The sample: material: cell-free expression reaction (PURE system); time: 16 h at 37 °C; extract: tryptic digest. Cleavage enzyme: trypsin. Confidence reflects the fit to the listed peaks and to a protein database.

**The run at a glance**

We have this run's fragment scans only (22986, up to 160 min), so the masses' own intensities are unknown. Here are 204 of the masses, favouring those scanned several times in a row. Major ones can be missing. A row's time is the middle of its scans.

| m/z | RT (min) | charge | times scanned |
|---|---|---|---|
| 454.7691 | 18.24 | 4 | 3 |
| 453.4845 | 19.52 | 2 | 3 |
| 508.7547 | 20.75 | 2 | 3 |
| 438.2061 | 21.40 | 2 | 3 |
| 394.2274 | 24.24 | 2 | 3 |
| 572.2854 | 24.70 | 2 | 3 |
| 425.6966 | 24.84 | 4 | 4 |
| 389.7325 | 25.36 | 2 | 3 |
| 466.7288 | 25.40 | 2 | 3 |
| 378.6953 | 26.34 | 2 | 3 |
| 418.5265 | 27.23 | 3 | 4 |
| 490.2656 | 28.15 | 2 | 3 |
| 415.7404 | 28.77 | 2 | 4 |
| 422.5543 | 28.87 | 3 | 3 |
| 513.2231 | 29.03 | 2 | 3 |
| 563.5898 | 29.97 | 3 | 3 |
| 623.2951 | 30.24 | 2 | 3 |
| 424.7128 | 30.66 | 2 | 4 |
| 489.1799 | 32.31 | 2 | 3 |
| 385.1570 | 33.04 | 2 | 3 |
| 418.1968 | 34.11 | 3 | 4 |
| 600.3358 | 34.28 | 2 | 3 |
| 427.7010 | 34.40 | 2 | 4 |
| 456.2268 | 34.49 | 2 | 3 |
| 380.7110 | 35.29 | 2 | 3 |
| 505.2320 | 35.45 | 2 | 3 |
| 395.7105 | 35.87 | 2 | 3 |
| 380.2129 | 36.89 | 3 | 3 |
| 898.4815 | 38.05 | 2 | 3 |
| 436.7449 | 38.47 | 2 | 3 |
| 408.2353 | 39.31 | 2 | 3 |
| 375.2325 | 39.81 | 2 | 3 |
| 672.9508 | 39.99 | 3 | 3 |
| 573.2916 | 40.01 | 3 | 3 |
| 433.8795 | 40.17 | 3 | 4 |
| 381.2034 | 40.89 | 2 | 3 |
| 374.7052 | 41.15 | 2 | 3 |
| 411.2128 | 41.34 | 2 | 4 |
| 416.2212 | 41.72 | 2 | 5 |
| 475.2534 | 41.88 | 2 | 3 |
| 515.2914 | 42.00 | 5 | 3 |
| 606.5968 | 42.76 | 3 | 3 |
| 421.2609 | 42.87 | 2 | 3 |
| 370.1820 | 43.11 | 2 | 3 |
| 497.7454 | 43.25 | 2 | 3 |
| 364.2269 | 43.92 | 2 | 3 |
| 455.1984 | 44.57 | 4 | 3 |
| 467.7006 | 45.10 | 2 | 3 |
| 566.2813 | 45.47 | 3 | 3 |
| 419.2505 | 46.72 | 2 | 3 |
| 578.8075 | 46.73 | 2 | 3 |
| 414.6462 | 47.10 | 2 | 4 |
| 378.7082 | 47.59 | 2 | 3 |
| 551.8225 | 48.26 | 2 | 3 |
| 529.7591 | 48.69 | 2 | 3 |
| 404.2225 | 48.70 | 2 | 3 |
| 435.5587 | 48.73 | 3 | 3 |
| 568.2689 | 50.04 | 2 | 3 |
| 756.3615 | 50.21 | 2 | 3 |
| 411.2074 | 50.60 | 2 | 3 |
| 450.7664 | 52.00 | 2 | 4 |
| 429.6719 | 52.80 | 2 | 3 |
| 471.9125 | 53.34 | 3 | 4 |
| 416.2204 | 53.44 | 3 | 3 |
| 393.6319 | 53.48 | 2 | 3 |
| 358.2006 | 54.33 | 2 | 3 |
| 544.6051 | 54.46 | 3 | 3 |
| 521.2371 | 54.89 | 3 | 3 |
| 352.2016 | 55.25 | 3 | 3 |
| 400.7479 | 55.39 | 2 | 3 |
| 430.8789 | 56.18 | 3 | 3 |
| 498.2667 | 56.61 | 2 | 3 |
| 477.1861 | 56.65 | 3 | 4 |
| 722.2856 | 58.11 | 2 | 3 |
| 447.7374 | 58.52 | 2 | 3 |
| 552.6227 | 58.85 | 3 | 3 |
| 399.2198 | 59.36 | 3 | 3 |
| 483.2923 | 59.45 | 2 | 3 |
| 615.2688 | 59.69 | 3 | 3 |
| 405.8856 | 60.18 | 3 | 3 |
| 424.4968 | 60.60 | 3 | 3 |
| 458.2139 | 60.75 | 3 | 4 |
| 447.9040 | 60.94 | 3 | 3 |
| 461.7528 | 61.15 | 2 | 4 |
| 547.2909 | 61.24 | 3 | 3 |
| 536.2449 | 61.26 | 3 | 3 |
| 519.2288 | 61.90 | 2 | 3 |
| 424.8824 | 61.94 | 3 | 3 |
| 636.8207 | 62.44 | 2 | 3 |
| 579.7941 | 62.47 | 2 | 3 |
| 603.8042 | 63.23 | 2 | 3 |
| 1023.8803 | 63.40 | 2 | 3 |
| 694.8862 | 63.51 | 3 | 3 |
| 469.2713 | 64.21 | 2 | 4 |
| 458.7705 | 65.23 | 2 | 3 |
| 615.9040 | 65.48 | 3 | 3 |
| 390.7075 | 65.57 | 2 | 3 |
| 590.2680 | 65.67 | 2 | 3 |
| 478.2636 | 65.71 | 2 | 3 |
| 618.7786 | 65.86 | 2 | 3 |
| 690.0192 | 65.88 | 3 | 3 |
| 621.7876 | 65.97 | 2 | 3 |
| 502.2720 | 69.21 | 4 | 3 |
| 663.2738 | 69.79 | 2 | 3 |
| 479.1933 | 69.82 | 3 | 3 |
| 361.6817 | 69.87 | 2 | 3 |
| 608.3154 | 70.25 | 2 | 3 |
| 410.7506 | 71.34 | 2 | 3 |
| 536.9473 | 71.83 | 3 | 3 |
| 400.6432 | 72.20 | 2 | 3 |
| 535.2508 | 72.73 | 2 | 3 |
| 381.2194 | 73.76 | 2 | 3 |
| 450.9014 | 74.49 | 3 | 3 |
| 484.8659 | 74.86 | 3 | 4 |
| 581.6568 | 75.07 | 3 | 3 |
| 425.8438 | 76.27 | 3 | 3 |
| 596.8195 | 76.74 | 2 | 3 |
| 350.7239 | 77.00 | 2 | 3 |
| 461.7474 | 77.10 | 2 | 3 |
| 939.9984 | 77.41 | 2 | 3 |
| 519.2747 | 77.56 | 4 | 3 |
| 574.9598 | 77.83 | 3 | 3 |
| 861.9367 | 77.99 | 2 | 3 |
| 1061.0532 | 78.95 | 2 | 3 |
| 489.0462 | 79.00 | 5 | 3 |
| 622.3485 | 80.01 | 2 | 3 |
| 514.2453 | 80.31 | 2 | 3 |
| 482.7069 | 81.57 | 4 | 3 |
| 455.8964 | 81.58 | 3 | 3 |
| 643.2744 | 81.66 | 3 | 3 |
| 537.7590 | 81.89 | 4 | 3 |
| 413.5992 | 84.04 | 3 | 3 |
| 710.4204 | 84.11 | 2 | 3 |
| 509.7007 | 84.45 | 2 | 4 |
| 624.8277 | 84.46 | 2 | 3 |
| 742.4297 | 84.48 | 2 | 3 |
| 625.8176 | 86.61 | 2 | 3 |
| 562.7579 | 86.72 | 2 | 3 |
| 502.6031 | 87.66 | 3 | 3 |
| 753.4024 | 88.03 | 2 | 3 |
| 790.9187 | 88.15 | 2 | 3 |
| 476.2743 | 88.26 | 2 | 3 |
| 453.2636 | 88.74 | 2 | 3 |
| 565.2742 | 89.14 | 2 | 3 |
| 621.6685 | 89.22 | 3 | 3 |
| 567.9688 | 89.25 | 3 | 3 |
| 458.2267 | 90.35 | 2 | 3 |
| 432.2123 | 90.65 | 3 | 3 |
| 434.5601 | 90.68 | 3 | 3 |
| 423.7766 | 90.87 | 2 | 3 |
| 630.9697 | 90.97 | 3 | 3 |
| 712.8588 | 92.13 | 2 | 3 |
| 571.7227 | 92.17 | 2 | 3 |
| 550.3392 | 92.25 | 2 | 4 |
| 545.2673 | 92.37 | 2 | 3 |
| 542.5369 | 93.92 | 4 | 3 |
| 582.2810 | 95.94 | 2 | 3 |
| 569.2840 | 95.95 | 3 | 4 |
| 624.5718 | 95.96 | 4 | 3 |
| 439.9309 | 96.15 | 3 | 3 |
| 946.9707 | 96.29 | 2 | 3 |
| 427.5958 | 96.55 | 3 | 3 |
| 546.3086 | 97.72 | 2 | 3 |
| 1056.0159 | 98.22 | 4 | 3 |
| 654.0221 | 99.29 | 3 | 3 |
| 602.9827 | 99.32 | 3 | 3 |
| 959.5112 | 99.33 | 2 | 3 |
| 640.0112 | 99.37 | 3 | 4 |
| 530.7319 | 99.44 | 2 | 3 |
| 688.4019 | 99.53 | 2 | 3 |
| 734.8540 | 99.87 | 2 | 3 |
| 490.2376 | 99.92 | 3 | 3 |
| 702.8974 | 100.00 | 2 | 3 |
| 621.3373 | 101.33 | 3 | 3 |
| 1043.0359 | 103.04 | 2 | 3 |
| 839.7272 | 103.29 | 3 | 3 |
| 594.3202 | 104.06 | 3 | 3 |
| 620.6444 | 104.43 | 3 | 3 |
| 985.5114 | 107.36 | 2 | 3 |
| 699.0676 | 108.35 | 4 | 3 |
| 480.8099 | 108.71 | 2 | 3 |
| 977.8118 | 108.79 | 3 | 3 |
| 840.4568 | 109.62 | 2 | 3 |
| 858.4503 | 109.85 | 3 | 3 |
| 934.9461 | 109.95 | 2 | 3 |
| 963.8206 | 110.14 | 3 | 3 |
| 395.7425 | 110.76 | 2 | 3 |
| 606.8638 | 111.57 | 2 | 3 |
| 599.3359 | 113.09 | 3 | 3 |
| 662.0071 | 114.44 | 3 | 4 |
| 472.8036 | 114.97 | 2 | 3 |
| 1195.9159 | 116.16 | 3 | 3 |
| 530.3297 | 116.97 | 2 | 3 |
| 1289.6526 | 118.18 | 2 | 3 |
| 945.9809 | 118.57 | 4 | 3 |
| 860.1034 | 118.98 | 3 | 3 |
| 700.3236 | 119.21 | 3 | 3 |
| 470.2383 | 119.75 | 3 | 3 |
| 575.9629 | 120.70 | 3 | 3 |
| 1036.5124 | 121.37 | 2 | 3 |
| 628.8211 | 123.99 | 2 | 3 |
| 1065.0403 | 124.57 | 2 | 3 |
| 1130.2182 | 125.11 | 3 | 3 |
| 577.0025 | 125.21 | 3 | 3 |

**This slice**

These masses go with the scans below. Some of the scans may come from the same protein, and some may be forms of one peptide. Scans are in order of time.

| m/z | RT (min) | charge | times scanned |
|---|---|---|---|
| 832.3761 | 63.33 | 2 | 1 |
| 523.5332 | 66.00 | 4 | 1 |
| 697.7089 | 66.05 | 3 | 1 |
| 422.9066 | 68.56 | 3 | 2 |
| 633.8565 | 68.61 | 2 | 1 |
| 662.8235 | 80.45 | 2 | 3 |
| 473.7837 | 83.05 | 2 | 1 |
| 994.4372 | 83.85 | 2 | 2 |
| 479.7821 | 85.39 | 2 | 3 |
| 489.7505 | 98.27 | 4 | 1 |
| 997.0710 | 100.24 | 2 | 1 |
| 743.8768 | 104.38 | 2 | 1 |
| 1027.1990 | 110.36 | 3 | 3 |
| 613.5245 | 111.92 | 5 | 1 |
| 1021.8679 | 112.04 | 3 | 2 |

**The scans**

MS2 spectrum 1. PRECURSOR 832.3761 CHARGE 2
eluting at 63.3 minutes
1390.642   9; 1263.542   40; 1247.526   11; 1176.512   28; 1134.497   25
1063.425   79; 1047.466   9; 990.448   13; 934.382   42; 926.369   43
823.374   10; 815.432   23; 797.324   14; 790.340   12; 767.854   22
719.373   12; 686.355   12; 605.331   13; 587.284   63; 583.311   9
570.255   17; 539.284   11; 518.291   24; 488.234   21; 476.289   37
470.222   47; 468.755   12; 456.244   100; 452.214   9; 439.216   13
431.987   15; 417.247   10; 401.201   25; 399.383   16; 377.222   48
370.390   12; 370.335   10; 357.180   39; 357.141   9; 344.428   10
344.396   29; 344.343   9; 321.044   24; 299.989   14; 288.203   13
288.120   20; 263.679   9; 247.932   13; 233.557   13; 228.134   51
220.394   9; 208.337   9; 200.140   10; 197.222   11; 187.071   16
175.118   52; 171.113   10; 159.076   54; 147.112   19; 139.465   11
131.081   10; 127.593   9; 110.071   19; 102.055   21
Top hit: TGELSIHC(gsh)TELR, probability 0.90
Protein: Lysine--tRNA ligase (lysS, P0A8N3, Escherichia coli) (or a close relative)
Marked peaks: E immonium = 102.055; H immonium = 110.071; a2 = 131.081; b2 = 159.076; y1 = 175.118; b3 = 288.120; y2 = 288.203; b4 = 401.201; y3 = 417.247; b5-H2O = 470.222; b5 = 488.234; y4 = 518.291; b6-H2O = 583.311; precursor-H2O²⁺ = 823.374; y5 = 926.369; y6 = 1063.425; y7 = 1176.512; y8 = 1263.542

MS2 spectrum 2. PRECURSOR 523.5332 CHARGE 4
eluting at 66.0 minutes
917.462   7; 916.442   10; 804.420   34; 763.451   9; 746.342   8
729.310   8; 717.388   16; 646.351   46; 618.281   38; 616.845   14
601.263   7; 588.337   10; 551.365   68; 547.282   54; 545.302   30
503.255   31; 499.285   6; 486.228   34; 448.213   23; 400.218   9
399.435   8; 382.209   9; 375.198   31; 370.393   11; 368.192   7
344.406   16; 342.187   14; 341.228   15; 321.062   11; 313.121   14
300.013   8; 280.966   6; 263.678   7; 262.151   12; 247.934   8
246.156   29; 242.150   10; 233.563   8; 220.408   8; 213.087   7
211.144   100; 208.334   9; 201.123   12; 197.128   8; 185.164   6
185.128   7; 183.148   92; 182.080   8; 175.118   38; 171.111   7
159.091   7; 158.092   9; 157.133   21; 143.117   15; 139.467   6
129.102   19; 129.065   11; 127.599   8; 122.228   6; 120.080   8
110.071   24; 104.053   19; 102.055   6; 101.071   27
Top hit: ALRPLPDKFHGLQDQEAR, probability 0.99
Protein: Lysine--tRNA ligase (lysS, P0A8N3, Escherichia coli)
Marked peaks: Q immonium = 101.071; E immonium = 102.055; H immonium = 110.071; F immonium = 120.080; a2 = 157.133; y1-NH3 = 158.092; y1 = 175.118; b2 = 185.128; y2 = 246.156; b3 = 341.228; y3 = 375.198; y4-NH3 = 486.228; y4 = 503.255; b5 = 551.365; b10²⁺ = 588.337; y5-NH3 = 601.263; b11²⁺ = 616.845; y5 = 618.281; y6-NH3 = 729.310; y6 = 746.342; b7 = 763.451; y8 = 916.442
Likely co-fragmented peptide: GALSAVVADSR, charge 2, m/z 523.28; its peaks: b2 = 129.065; b3 = 242.150; y2 = 262.151; b5 = 400.218; y4 = 448.213; b6 = 499.285; y5 = 547.282; y6 = 646.351; y7 = 717.388; y8 = 804.420

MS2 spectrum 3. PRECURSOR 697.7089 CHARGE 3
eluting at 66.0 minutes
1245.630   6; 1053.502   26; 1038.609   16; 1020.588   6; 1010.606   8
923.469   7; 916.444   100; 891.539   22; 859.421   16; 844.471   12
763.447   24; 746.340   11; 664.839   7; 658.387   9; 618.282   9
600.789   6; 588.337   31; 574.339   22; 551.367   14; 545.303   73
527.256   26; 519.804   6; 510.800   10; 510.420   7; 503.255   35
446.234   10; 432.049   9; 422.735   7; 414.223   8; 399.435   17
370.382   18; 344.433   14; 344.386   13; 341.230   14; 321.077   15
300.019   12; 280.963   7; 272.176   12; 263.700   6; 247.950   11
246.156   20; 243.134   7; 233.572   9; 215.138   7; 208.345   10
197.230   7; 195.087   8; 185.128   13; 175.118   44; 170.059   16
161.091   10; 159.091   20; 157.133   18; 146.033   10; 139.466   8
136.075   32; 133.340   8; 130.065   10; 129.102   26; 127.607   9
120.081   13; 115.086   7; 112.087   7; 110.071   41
Same neutral mass as scan 2, at another charge and at about the same time. Shared peaks include that scan's b7, b10²⁺, y1, y2, y4, y5, y6 and y8.
Top hit: ALRPLPDKFHGLQDQEAR, probability 0.99
Protein: Lysine--tRNA ligase (lysS, P0A8N3, Escherichia coli)
Marked peaks: H immonium = 110.071; R-NH3 immonium = 112.087; F immonium = 120.081; a2 = 157.133; y1 = 175.118; b2 = 185.128; HG internal = 195.087; y2 = 246.156; b3 = 341.230; y4 = 503.255; b9-H2O²⁺ = 510.800; b9²⁺ = 519.804; y9²⁺ = 527.256; b5 = 551.367; b10²⁺ = 588.337; y10²⁺ = 600.789; y5 = 618.282; y11²⁺ = 664.839; y6 = 746.340; b7 = 763.447; y7 = 859.421; b8 = 891.539; y8 = 916.444; b16²⁺ = 923.469; a9 = 1010.606; b9-H2O = 1020.588; b9 = 1038.609; y9 = 1053.502

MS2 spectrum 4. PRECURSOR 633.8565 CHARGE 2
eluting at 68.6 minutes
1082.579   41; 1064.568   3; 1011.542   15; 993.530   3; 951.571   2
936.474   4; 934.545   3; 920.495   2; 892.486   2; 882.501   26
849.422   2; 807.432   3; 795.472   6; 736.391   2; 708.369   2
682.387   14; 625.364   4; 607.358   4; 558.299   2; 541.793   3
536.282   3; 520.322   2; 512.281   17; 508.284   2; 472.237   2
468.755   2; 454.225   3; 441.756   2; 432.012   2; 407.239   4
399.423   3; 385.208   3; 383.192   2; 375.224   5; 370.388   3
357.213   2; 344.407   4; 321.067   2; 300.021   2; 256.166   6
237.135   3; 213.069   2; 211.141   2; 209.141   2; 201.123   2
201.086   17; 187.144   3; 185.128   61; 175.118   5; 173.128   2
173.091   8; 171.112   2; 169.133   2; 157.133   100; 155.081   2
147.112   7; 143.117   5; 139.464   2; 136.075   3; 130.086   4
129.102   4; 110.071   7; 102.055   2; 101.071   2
Top hit: AIAESIGIHVEK, probability 0.99
Protein: Lysine--tRNA ligase (lysS, P0A8N3, Escherichia coli)
Marked peaks: E immonium = 102.055; H immonium = 110.071; y1-H2O = 129.102; y1-NH3 = 130.086; IG-CO internal = 143.117; y1 = 147.112; a2 = 157.133; IG internal = 171.112; AE-CO internal = 173.091; SI-CO internal = 173.128; b2 = 185.128; AE internal = 201.086; SI internal = 201.123; HV-CO internal = 209.141; HV internal = 237.135; b3 = 256.166; y3-H2O = 357.213; y3 = 375.224; b4 = 385.208; GIHV internal = 407.239; y8²⁺ = 441.756; b5-H2O = 454.225; b5 = 472.237; y4 = 512.281; y10²⁺ = 541.793; y5-H2O = 607.358; y5 = 625.364; y6 = 682.387; y7 = 795.472; y8 = 882.501; b9 = 892.486; y9-H2O = 993.530; y9 = 1011.542; y10-H2O = 1064.568; y10 = 1082.579

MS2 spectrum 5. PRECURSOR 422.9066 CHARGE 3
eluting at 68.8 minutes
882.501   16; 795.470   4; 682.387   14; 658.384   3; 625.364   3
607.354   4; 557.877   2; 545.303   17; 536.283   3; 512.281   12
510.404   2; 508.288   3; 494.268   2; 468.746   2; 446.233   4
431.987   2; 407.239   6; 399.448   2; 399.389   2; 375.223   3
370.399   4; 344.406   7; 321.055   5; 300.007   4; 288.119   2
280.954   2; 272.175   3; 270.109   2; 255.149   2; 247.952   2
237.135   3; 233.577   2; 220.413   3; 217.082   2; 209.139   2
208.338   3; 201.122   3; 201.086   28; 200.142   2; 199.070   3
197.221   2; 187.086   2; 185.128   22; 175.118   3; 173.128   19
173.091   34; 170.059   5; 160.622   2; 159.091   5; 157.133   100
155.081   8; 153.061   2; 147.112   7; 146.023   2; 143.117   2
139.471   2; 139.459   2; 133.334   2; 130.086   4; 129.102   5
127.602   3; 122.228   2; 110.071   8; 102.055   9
Same neutral mass as scan 4, at another charge and at about the same time. Shared peaks include that scan's b2, y1, y3, y4, y5, y6, y7 and y8.
Top hit: AIAESIGIHVEK, probability 0.99
Protein: Lysine--tRNA ligase (lysS, P0A8N3, Escherichia coli)
Marked peaks: E immonium = 102.055; H immonium = 110.071; y1-H2O = 129.102; y1-NH3 = 130.086; y1 = 147.112; a2 = 157.133; AE-CO internal = 173.091; SI-CO internal = 173.128; b2 = 185.128; ES-H2O internal = 199.070; AE internal = 201.086; SI internal = 201.122; HV-CO internal = 209.139; ES internal = 217.082; HV internal = 237.135; AES-H2O internal = 270.109; AES internal = 288.119; y3 = 375.223; GIHV internal = 407.239; y4-H2O = 494.268; y4 = 512.281; y5-H2O = 607.354; y5 = 625.364; y6 = 682.387; y7 = 795.470; y8 = 882.501

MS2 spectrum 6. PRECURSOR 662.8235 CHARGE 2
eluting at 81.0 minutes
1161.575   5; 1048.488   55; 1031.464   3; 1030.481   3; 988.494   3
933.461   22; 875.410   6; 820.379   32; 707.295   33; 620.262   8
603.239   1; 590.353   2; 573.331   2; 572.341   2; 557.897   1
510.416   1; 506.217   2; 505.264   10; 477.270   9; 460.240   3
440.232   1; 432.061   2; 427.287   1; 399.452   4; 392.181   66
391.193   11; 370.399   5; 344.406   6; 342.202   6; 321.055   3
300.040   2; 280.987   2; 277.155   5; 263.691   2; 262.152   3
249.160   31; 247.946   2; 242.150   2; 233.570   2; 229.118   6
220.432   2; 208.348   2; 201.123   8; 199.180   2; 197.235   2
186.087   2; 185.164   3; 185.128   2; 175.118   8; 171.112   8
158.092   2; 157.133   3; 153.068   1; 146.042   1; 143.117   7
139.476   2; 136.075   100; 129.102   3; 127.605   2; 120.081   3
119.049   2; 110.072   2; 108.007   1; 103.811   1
Top hit: YLDLISNDESR, probability 0.99
Protein: Lysine--tRNA ligase (lysS, P0A8N3, Escherichia coli)
Marked peaks: Y immonium = 136.075; y1-NH3 = 158.092; y1 = 175.118; IS internal = 201.123; LD internal = 229.118; a2 = 249.160; y2 = 262.152; b2 = 277.155; LDL internal = 342.202; y3 = 391.193; b3 = 392.181; a4 = 477.270; b4 = 505.264; y4 = 506.217; y5-NH3 = 603.239; y5 = 620.262; y6 = 707.295; y7 = 820.379; y8 = 933.461; y9-H2O = 1030.481; y9-NH3 = 1031.464; y9 = 1048.488; y10 = 1161.575

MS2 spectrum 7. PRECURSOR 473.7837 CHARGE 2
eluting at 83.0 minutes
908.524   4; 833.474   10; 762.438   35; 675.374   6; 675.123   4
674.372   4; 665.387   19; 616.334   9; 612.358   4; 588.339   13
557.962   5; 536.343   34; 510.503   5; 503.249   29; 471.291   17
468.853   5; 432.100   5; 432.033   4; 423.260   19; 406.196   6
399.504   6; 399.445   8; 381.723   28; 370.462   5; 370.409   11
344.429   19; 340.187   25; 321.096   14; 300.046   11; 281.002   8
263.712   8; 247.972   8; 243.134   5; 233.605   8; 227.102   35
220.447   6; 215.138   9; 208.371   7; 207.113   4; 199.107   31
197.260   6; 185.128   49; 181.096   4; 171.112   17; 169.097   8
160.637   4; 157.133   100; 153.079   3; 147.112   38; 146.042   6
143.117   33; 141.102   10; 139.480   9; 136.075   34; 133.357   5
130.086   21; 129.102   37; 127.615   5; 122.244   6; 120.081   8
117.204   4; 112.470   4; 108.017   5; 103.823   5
Top hit: IAPELYLK, probability 0.99
Protein: Lysine--tRNA ligase (lysS, P0A8N3, Escherichia coli) (or a close relative)
Marked peaks: y1-H2O = 129.102; y1-NH3 = 130.086; Y immonium = 136.075; AP-CO internal = 141.102; y1 = 147.112; a2 = 157.133; AP internal = 169.097; b2 = 185.128; PE-CO internal = 199.107; EL-CO internal = 215.138; PE internal = 227.102; EL internal = 243.134; PEL internal = 340.187; y6²⁺ = 381.723; ELY internal = 406.196; y3 = 423.260; PELY internal = 503.249; y4 = 536.343; PELYL internal = 616.334; y5 = 665.387; y6 = 762.438; y7 = 833.474

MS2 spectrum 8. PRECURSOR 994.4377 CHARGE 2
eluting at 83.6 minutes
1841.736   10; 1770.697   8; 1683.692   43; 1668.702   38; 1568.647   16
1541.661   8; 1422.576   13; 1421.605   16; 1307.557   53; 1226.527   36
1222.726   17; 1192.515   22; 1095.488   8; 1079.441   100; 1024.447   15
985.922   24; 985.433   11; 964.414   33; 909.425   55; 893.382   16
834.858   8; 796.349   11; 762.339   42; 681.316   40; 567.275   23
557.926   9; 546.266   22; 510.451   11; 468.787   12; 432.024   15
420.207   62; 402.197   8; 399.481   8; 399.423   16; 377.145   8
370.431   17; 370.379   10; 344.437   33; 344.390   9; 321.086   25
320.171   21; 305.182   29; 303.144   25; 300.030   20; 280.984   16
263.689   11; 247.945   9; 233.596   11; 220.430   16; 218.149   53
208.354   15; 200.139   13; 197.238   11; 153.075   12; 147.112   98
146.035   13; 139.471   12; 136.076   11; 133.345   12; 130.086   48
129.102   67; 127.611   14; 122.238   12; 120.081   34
Top hit: YRPETDMADLDNFDSAK, probability 0.99
Protein: Lysine--tRNA ligase (lysS, P0A8N3, Escherichia coli)
Marked peaks: F immonium = 120.081; y1-H2O = 129.102; y1-NH3 = 130.086; Y immonium = 136.076; y1 = 147.112; y2-H2O = 200.139; y2 = 218.149; b2-NH3 = 303.144; y3 = 305.182; b2 = 320.171; DNF internal = 377.145; y4-H2O = 402.197; y4 = 420.207; b4 = 546.266; y5 = 567.275; y6 = 681.316; b6 = 762.339; y7 = 796.349; y15²⁺ = 834.858; b7 = 893.382; y8 = 909.425; b8 = 964.414; precursor-H2O²⁺ = 985.433; precursor-NH3²⁺ = 985.922; y9 = 1024.447; b9 = 1079.441; y10 = 1095.488; b10 = 1192.515; y11 = 1226.527; b11 = 1307.557; b12 = 1421.605; b13 = 1568.647; y15 = 1668.702; b14 = 1683.692; b15 = 1770.697; b16 = 1841.736

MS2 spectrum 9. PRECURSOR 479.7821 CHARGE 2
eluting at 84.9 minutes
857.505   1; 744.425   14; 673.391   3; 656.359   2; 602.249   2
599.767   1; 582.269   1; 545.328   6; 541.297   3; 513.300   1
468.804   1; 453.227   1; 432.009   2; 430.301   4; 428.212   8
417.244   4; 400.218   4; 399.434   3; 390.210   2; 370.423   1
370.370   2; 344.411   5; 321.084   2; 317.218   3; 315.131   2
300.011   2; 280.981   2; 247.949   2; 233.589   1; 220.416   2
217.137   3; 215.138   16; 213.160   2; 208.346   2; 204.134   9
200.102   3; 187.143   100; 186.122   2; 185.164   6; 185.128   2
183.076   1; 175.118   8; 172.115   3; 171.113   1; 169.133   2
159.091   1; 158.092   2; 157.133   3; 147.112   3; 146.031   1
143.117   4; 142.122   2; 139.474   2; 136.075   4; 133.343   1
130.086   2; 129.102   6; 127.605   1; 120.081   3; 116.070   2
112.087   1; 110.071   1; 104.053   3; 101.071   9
Top hit: TLAQDILGK, probability 0.99
Protein: Lysine--tRNA ligase (lysS, P0A8N3, Escherichia coli)
Marked peaks: Q immonium = 101.071; y1-H2O = 129.102; y1-NH3 = 130.086; LG-CO internal = 143.117; y1 = 147.112; LA-CO internal = 157.133; LG internal = 171.113; LA internal = 185.128; y2-H2O = 186.122; a2 = 187.143; AQ internal = 200.102; y2 = 204.134; b2 = 215.138; AQD internal = 315.131; y3 = 317.218; LAQD internal = 428.212; y4 = 430.301; y5 = 545.328; y6-NH3 = 656.359; y6 = 673.391; y7 = 744.425; y8 = 857.505

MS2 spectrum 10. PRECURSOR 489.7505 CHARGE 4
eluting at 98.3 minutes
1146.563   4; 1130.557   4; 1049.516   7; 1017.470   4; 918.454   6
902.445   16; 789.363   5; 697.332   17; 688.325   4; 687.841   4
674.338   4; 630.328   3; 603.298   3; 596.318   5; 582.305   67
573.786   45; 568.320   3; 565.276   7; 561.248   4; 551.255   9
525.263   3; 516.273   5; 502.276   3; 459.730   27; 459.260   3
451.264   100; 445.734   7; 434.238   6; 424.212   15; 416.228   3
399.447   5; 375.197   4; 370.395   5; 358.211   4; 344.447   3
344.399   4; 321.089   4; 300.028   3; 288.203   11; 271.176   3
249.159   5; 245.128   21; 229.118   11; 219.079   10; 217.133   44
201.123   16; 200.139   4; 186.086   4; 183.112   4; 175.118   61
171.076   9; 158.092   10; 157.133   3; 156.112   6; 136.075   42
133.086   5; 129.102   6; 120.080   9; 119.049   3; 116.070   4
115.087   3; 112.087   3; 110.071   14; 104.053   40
Top hit: PFITHHNALDLDMYLR, probability 0.99
Protein: Lysine--tRNA ligase (lysS, P0A8N3, Escherichia coli) (or a close relative)
Marked peaks: M immonium = 104.053; H immonium = 110.071; R-NH3 immonium = 112.087; F immonium = 120.080; Y immonium = 136.075; y1-NH3 = 158.092; y1 = 175.118; NA internal = 186.086; LD-CO internal = 201.123; a2 = 217.133; LD internal = 229.118; b2 = 245.128; y2-NH3 = 271.176; y2 = 288.203; b3 = 358.211; b7²⁺ = 424.212; y3-NH3 = 434.238; y3 = 451.264; b4 = 459.260; b8²⁺ = 459.730; b9²⁺ = 516.273; y4-NH3 = 565.276; a5 = 568.320; b10²⁺ = 573.786; y4 = 582.305; b5 = 596.318; y10-H2O²⁺ = 603.298; b11²⁺ = 630.328; b12²⁺ = 687.841; y5 = 697.332; b8 = 918.454; b10 = 1146.563

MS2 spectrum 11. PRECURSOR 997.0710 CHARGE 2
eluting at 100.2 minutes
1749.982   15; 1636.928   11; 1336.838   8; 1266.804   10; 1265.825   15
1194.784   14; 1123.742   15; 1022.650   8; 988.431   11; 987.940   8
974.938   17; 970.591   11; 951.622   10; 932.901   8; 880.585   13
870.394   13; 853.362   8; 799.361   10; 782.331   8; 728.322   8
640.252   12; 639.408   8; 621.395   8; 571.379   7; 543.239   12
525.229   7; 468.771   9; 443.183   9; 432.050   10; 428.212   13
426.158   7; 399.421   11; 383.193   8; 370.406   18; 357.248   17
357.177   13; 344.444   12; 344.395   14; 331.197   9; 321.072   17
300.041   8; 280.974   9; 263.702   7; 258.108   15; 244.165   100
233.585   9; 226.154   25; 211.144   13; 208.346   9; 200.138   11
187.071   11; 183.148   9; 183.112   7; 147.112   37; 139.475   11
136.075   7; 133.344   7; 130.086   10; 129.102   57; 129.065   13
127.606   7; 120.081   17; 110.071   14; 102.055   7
Top hit: unknown

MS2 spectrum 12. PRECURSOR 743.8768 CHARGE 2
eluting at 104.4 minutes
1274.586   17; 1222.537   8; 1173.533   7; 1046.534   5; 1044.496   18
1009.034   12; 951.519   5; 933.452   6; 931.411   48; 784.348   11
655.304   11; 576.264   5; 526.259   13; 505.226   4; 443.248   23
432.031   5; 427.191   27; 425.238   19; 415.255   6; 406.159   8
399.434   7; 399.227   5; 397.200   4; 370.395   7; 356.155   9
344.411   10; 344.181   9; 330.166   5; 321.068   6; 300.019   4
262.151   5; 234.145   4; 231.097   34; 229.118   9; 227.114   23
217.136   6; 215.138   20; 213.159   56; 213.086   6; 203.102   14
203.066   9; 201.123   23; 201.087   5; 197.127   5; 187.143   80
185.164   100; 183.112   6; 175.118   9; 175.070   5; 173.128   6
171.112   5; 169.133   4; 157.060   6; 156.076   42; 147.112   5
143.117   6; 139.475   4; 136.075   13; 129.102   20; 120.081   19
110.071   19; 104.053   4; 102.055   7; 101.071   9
Top hit: IVTEIFEEVAEAH, probability 0.99
Protein: Lysine--tRNA ligase (lysS, P0A8N3, Escherichia coli)
Marked peaks: E immonium = 102.055; H immonium = 110.071; F immonium = 120.081; VA-CO internal = 143.117; y1 = 156.076; VA internal = 171.112; VT-CO internal = 173.128; VT-H2O internal = 183.112; a2 = 185.164; AE internal = 201.087; VT internal = 201.123; TE-CO internal = 203.102; TE-H2O internal = 213.086; b2 = 213.159; y2 = 227.114; EV internal = 229.118; TE internal = 231.097; VTE internal = 330.166; TEI internal = 344.181; y3 = 356.155; FEE internal = 406.159; a4 = 415.255; b4-H2O = 425.238; y4 = 427.191; b4 = 443.248; FEEV internal = 505.226; y5 = 526.259; y6 = 655.304; y7 = 784.348; y8 = 931.411; y9 = 1044.496; y10 = 1173.533; y11 = 1274.586

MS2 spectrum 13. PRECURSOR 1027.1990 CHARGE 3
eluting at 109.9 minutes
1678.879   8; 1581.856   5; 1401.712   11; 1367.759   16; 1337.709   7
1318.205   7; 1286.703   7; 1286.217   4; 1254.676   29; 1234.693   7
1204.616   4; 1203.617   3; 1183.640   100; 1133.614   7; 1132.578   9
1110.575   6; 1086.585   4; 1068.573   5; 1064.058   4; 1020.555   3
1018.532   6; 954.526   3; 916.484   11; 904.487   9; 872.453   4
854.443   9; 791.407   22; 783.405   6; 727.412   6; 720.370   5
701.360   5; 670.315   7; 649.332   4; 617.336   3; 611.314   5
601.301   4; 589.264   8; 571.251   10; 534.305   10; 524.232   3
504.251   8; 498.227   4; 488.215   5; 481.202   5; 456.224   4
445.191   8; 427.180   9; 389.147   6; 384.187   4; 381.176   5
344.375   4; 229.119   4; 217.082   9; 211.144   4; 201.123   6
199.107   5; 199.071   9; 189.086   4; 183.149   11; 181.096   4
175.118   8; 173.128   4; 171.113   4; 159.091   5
Top hit: ESIDPIEAVRPAWLTPTANNIAADLM(ox)VR, probability 0.40
Marked peaks: W immonium = 159.091; y1 = 175.118; a2 = 189.086; b2-H2O = 199.071; b2 = 217.082; PTAN internal = 384.187; b4-H2O = 427.180; b4 = 445.191; PTANN internal = 498.227; b5-H2O = 524.232; y4 = 534.305; PTANNI internal = 611.314; y5 = 649.332; y13²⁺ = 701.360; y6 = 720.370; y7-CH4SO = 727.412; y7 = 791.407; y8 = 904.487; y9 = 1018.532; y10-CH4SO = 1068.573; b10 = 1110.575; y10 = 1132.578; y11 = 1203.617; y22-NH3²⁺ = 1204.616; y24²⁺ = 1318.205; y13-CH4SO = 1337.709; y13 = 1401.712; b15 = 1678.879

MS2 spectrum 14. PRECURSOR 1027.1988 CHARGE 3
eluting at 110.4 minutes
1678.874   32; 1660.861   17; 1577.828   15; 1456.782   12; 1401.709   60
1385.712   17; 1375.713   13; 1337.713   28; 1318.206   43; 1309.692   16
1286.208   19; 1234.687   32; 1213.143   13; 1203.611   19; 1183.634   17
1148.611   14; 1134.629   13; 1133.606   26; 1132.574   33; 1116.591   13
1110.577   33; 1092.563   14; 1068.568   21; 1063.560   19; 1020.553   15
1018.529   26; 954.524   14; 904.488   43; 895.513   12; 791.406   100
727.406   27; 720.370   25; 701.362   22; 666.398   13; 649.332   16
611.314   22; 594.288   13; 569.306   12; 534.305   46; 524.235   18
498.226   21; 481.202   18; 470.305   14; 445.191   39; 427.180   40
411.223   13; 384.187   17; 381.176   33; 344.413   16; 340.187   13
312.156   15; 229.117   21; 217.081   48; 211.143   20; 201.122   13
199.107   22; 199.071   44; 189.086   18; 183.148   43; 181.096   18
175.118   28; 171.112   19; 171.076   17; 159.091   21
Top hit: ESIDPIEAVRPAWLTPTANNIAADLM(ox)VR, probability 0.75
Marked peaks: W immonium = 159.091; AV internal = 171.112; y1 = 175.118; TP-H2O internal = 181.096; PI-CO internal = 183.148; a2 = 189.086; b2-H2O = 199.071; TP internal = 199.107; SI internal = 201.122; PI internal = 211.143; b2 = 217.081; ID internal = 229.117; b3-H2O = 312.156; PIE internal = 340.187; PTAN internal = 384.187; PIEA internal = 411.223; b4-H2O = 427.180; b4 = 445.191; y4-CH4SO = 470.305; PTANN internal = 498.226; b5-H2O = 524.235; y4 = 534.305; PAWLT internal = 569.306; PTANNI internal = 611.314; y5 = 649.332; y13²⁺ = 701.362; y6 = 720.370; y7-CH4SO = 727.406; y7 = 791.406; y8 = 904.488; y9 = 1018.529; y19²⁺ = 1063.560; b10-H2O = 1092.563; b10 = 1110.577; y10 = 1132.574; y21²⁺ = 1148.611; y11 = 1203.611; y22²⁺ = 1213.143; y24-CH4SO²⁺ = 1286.208; y24-NH3²⁺ = 1309.692; y24²⁺ = 1318.206; y13-CH4SO = 1337.713; y25²⁺ = 1375.713; y13 = 1401.709; b14 = 1577.828; b15-H2O = 1660.861; b15 = 1678.874

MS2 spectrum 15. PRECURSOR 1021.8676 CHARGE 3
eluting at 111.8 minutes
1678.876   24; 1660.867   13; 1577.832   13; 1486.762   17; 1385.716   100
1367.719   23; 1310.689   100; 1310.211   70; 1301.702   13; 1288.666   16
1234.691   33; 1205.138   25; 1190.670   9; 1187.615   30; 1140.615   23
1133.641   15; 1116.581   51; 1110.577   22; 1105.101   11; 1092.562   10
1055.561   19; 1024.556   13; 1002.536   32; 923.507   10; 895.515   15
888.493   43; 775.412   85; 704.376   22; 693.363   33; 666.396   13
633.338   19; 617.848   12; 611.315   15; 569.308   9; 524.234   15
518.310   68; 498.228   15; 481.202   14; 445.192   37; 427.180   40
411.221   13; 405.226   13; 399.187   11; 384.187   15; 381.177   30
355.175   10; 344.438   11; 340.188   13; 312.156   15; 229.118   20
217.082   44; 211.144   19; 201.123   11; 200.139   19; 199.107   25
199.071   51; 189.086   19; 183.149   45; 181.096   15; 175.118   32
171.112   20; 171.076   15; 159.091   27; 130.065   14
Top hit: ESIDPIEAVRPAWLTPTANNIAADLMVR, probability 0.75
Marked peaks: W immonium = 159.091; AV internal = 171.112; y1 = 175.118; TP-H2O internal = 181.096; PI-CO internal = 183.149; a2 = 189.086; b2-H2O = 199.071; TP internal = 199.107; SI internal = 201.123; PI internal = 211.144; b2 = 217.082; ID internal = 229.118; b3-H2O = 312.156; PIE internal = 340.188; PAW internal = 355.175; PTAN internal = 384.187; y3 = 405.226; PIEA internal = 411.221; b4-H2O = 427.180; b4 = 445.192; PTANN internal = 498.228; y4 = 518.310; b5-H2O = 524.234; PAWLT internal = 569.308; PTANNI internal = 611.315; y5 = 633.338; PIEAVR internal = 666.396; y13²⁺ = 693.363; y6 = 704.376; y7 = 775.412; y8 = 888.493; y9 = 1002.536; y19²⁺ = 1055.561; b10-H2O = 1092.562; y20²⁺ = 1105.101; b10 = 1110.577; y10 = 1116.581; y21²⁺ = 1140.615; y11 = 1187.615; y22²⁺ = 1205.138; y12 = 1288.666; y24-NH3²⁺ = 1301.702; y24²⁺ = 1310.211; y25²⁺ = 1367.719; y13 = 1385.716; y14 = 1486.762; b14 = 1577.832; b15-H2O = 1660.867; b15 = 1678.876

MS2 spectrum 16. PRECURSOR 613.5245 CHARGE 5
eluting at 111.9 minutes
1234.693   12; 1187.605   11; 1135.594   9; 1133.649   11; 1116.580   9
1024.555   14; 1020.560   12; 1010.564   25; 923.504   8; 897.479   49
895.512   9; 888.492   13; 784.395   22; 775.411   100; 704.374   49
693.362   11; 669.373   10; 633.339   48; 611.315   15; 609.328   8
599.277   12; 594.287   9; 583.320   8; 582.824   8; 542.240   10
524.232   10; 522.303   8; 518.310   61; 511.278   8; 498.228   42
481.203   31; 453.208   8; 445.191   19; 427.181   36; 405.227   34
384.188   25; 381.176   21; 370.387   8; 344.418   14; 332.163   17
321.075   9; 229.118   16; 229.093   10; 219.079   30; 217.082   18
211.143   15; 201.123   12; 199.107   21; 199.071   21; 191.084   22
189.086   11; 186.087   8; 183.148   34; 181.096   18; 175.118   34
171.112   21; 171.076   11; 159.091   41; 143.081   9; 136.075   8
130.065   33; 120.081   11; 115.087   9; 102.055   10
Top hit: ESIDPIEAVRPAWLTPTANNIAADLMVR, probability 0.40
Marked peaks: a1 = 102.055; AA-CO internal = 115.087; AA internal = 143.081; W immonium = 159.091; AV internal = 171.112; y1 = 175.118; TP-H2O internal = 181.096; PI-CO internal = 183.148; AN internal = 186.087; a2 = 189.086; b2-H2O = 199.071; TP internal = 199.107; SI internal = 201.123; PI internal = 211.143; b2 = 217.082; NN internal = 229.093; ID internal = 229.118; PTAN internal = 384.188; y3 = 405.227; b4-H2O = 427.181; b4 = 445.191; PTANN internal = 498.228; RPAW internal = 511.278; y4 = 518.310; b5-H2O = 524.232; b5 = 542.240; PTANNI internal = 611.315; y5 = 633.339; y13²⁺ = 693.362; y6 = 704.374; y7 = 775.411; y8 = 888.492; y10 = 1116.580; y11 = 1187.605

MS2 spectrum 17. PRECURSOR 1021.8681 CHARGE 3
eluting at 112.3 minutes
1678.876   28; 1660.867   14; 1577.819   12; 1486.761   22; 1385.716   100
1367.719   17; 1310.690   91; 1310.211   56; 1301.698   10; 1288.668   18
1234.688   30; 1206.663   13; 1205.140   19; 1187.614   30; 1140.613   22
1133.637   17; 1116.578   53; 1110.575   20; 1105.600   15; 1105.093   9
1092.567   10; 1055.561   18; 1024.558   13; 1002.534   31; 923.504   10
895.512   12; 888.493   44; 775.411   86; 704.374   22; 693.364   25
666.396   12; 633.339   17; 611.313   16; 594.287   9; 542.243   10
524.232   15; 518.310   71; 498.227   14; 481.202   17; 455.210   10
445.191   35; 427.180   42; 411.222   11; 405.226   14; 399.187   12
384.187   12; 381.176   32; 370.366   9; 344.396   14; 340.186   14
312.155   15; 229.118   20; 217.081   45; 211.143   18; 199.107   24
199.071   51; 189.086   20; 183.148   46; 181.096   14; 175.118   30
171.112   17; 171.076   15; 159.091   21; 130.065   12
Top hit: ESIDPIEAVRPAWLTPTANNIAADLMVR, probability 0.75
Marked peaks: W immonium = 159.091; AV internal = 171.112; y1 = 175.118; TP-H2O internal = 181.096; PI-CO internal = 183.148; a2 = 189.086; b2-H2O = 199.071; TP internal = 199.107; PI internal = 211.143; b2 = 217.081; ID internal = 229.118; b3-H2O = 312.155; PIE internal = 340.186; PTAN internal = 384.187; y3 = 405.226; PIEA internal = 411.222; b4-H2O = 427.180; b4 = 445.191; DPIE internal = 455.210; PTANN internal = 498.227; y4 = 518.310; b5-H2O = 524.232; b5 = 542.243; PTANNI internal = 611.313; y5 = 633.339; y13²⁺ = 693.364; y6 = 704.374; y7 = 775.411; y8 = 888.493; y9 = 1002.534; y19²⁺ = 1055.561; b10-H2O = 1092.567; y20²⁺ = 1105.093; y20²⁺ iso1 = 1105.600; b10 = 1110.575; y10 = 1116.578; y21²⁺ = 1140.613; y11 = 1187.614; y22²⁺ = 1205.140; y12 = 1288.668; y24-NH3²⁺ = 1301.698; y24²⁺ = 1310.211; y25²⁺ = 1367.719; y13 = 1385.716; y14 = 1486.761; b14 = 1577.819; b15-H2O = 1660.867; b15 = 1678.876

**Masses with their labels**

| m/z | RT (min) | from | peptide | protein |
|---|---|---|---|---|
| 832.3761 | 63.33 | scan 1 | TGELSIHC(gsh)TELR | lysS (or a close relative) |
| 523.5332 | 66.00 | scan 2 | ALRPLPDKFHGLQDQEAR | lysS |
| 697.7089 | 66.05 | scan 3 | ALRPLPDKFHGLQDQEAR | lysS |
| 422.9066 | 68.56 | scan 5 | AIAESIGIHVEK | lysS |
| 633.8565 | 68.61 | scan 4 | AIAESIGIHVEK | lysS |
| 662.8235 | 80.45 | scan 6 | YLDLISNDESR | lysS |
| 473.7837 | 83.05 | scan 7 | IAPELYLK | lysS (or a close relative) |
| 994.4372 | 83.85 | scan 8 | YRPETDMADLDNFDSAK | lysS |
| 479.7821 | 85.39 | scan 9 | TLAQDILGK | lysS |
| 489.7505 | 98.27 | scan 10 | PFITHHNALDLDMYLR | lysS (or a close relative) |
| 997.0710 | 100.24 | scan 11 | unknown | - |
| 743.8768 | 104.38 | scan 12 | IVTEIFEEVAEAH | lysS |
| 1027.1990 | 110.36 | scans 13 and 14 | ESIDPIEAVRPAWLTPTANNIAADLM(ox)VR (uncertain) | - |
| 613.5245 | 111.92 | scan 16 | ESIDPIEAVRPAWLTPTANNIAADLMVR (only a guess) | - |
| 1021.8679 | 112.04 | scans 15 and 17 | ESIDPIEAVRPAWLTPTANNIAADLMVR (uncertain) | - |

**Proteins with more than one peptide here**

- Scans 1, 2, 3, 4, 5, 6, 7, 8, 9, 10 and 12: 9 peptides of Lysine--tRNA ligase (lysS, P0A8N3, Escherichia coli). These scans cover residues 133-144, 149-166, 171-181, 222-245, 300-308, 336-364 and 371-383 of its 505 residues. 3 of the peptides could also come from a close relative.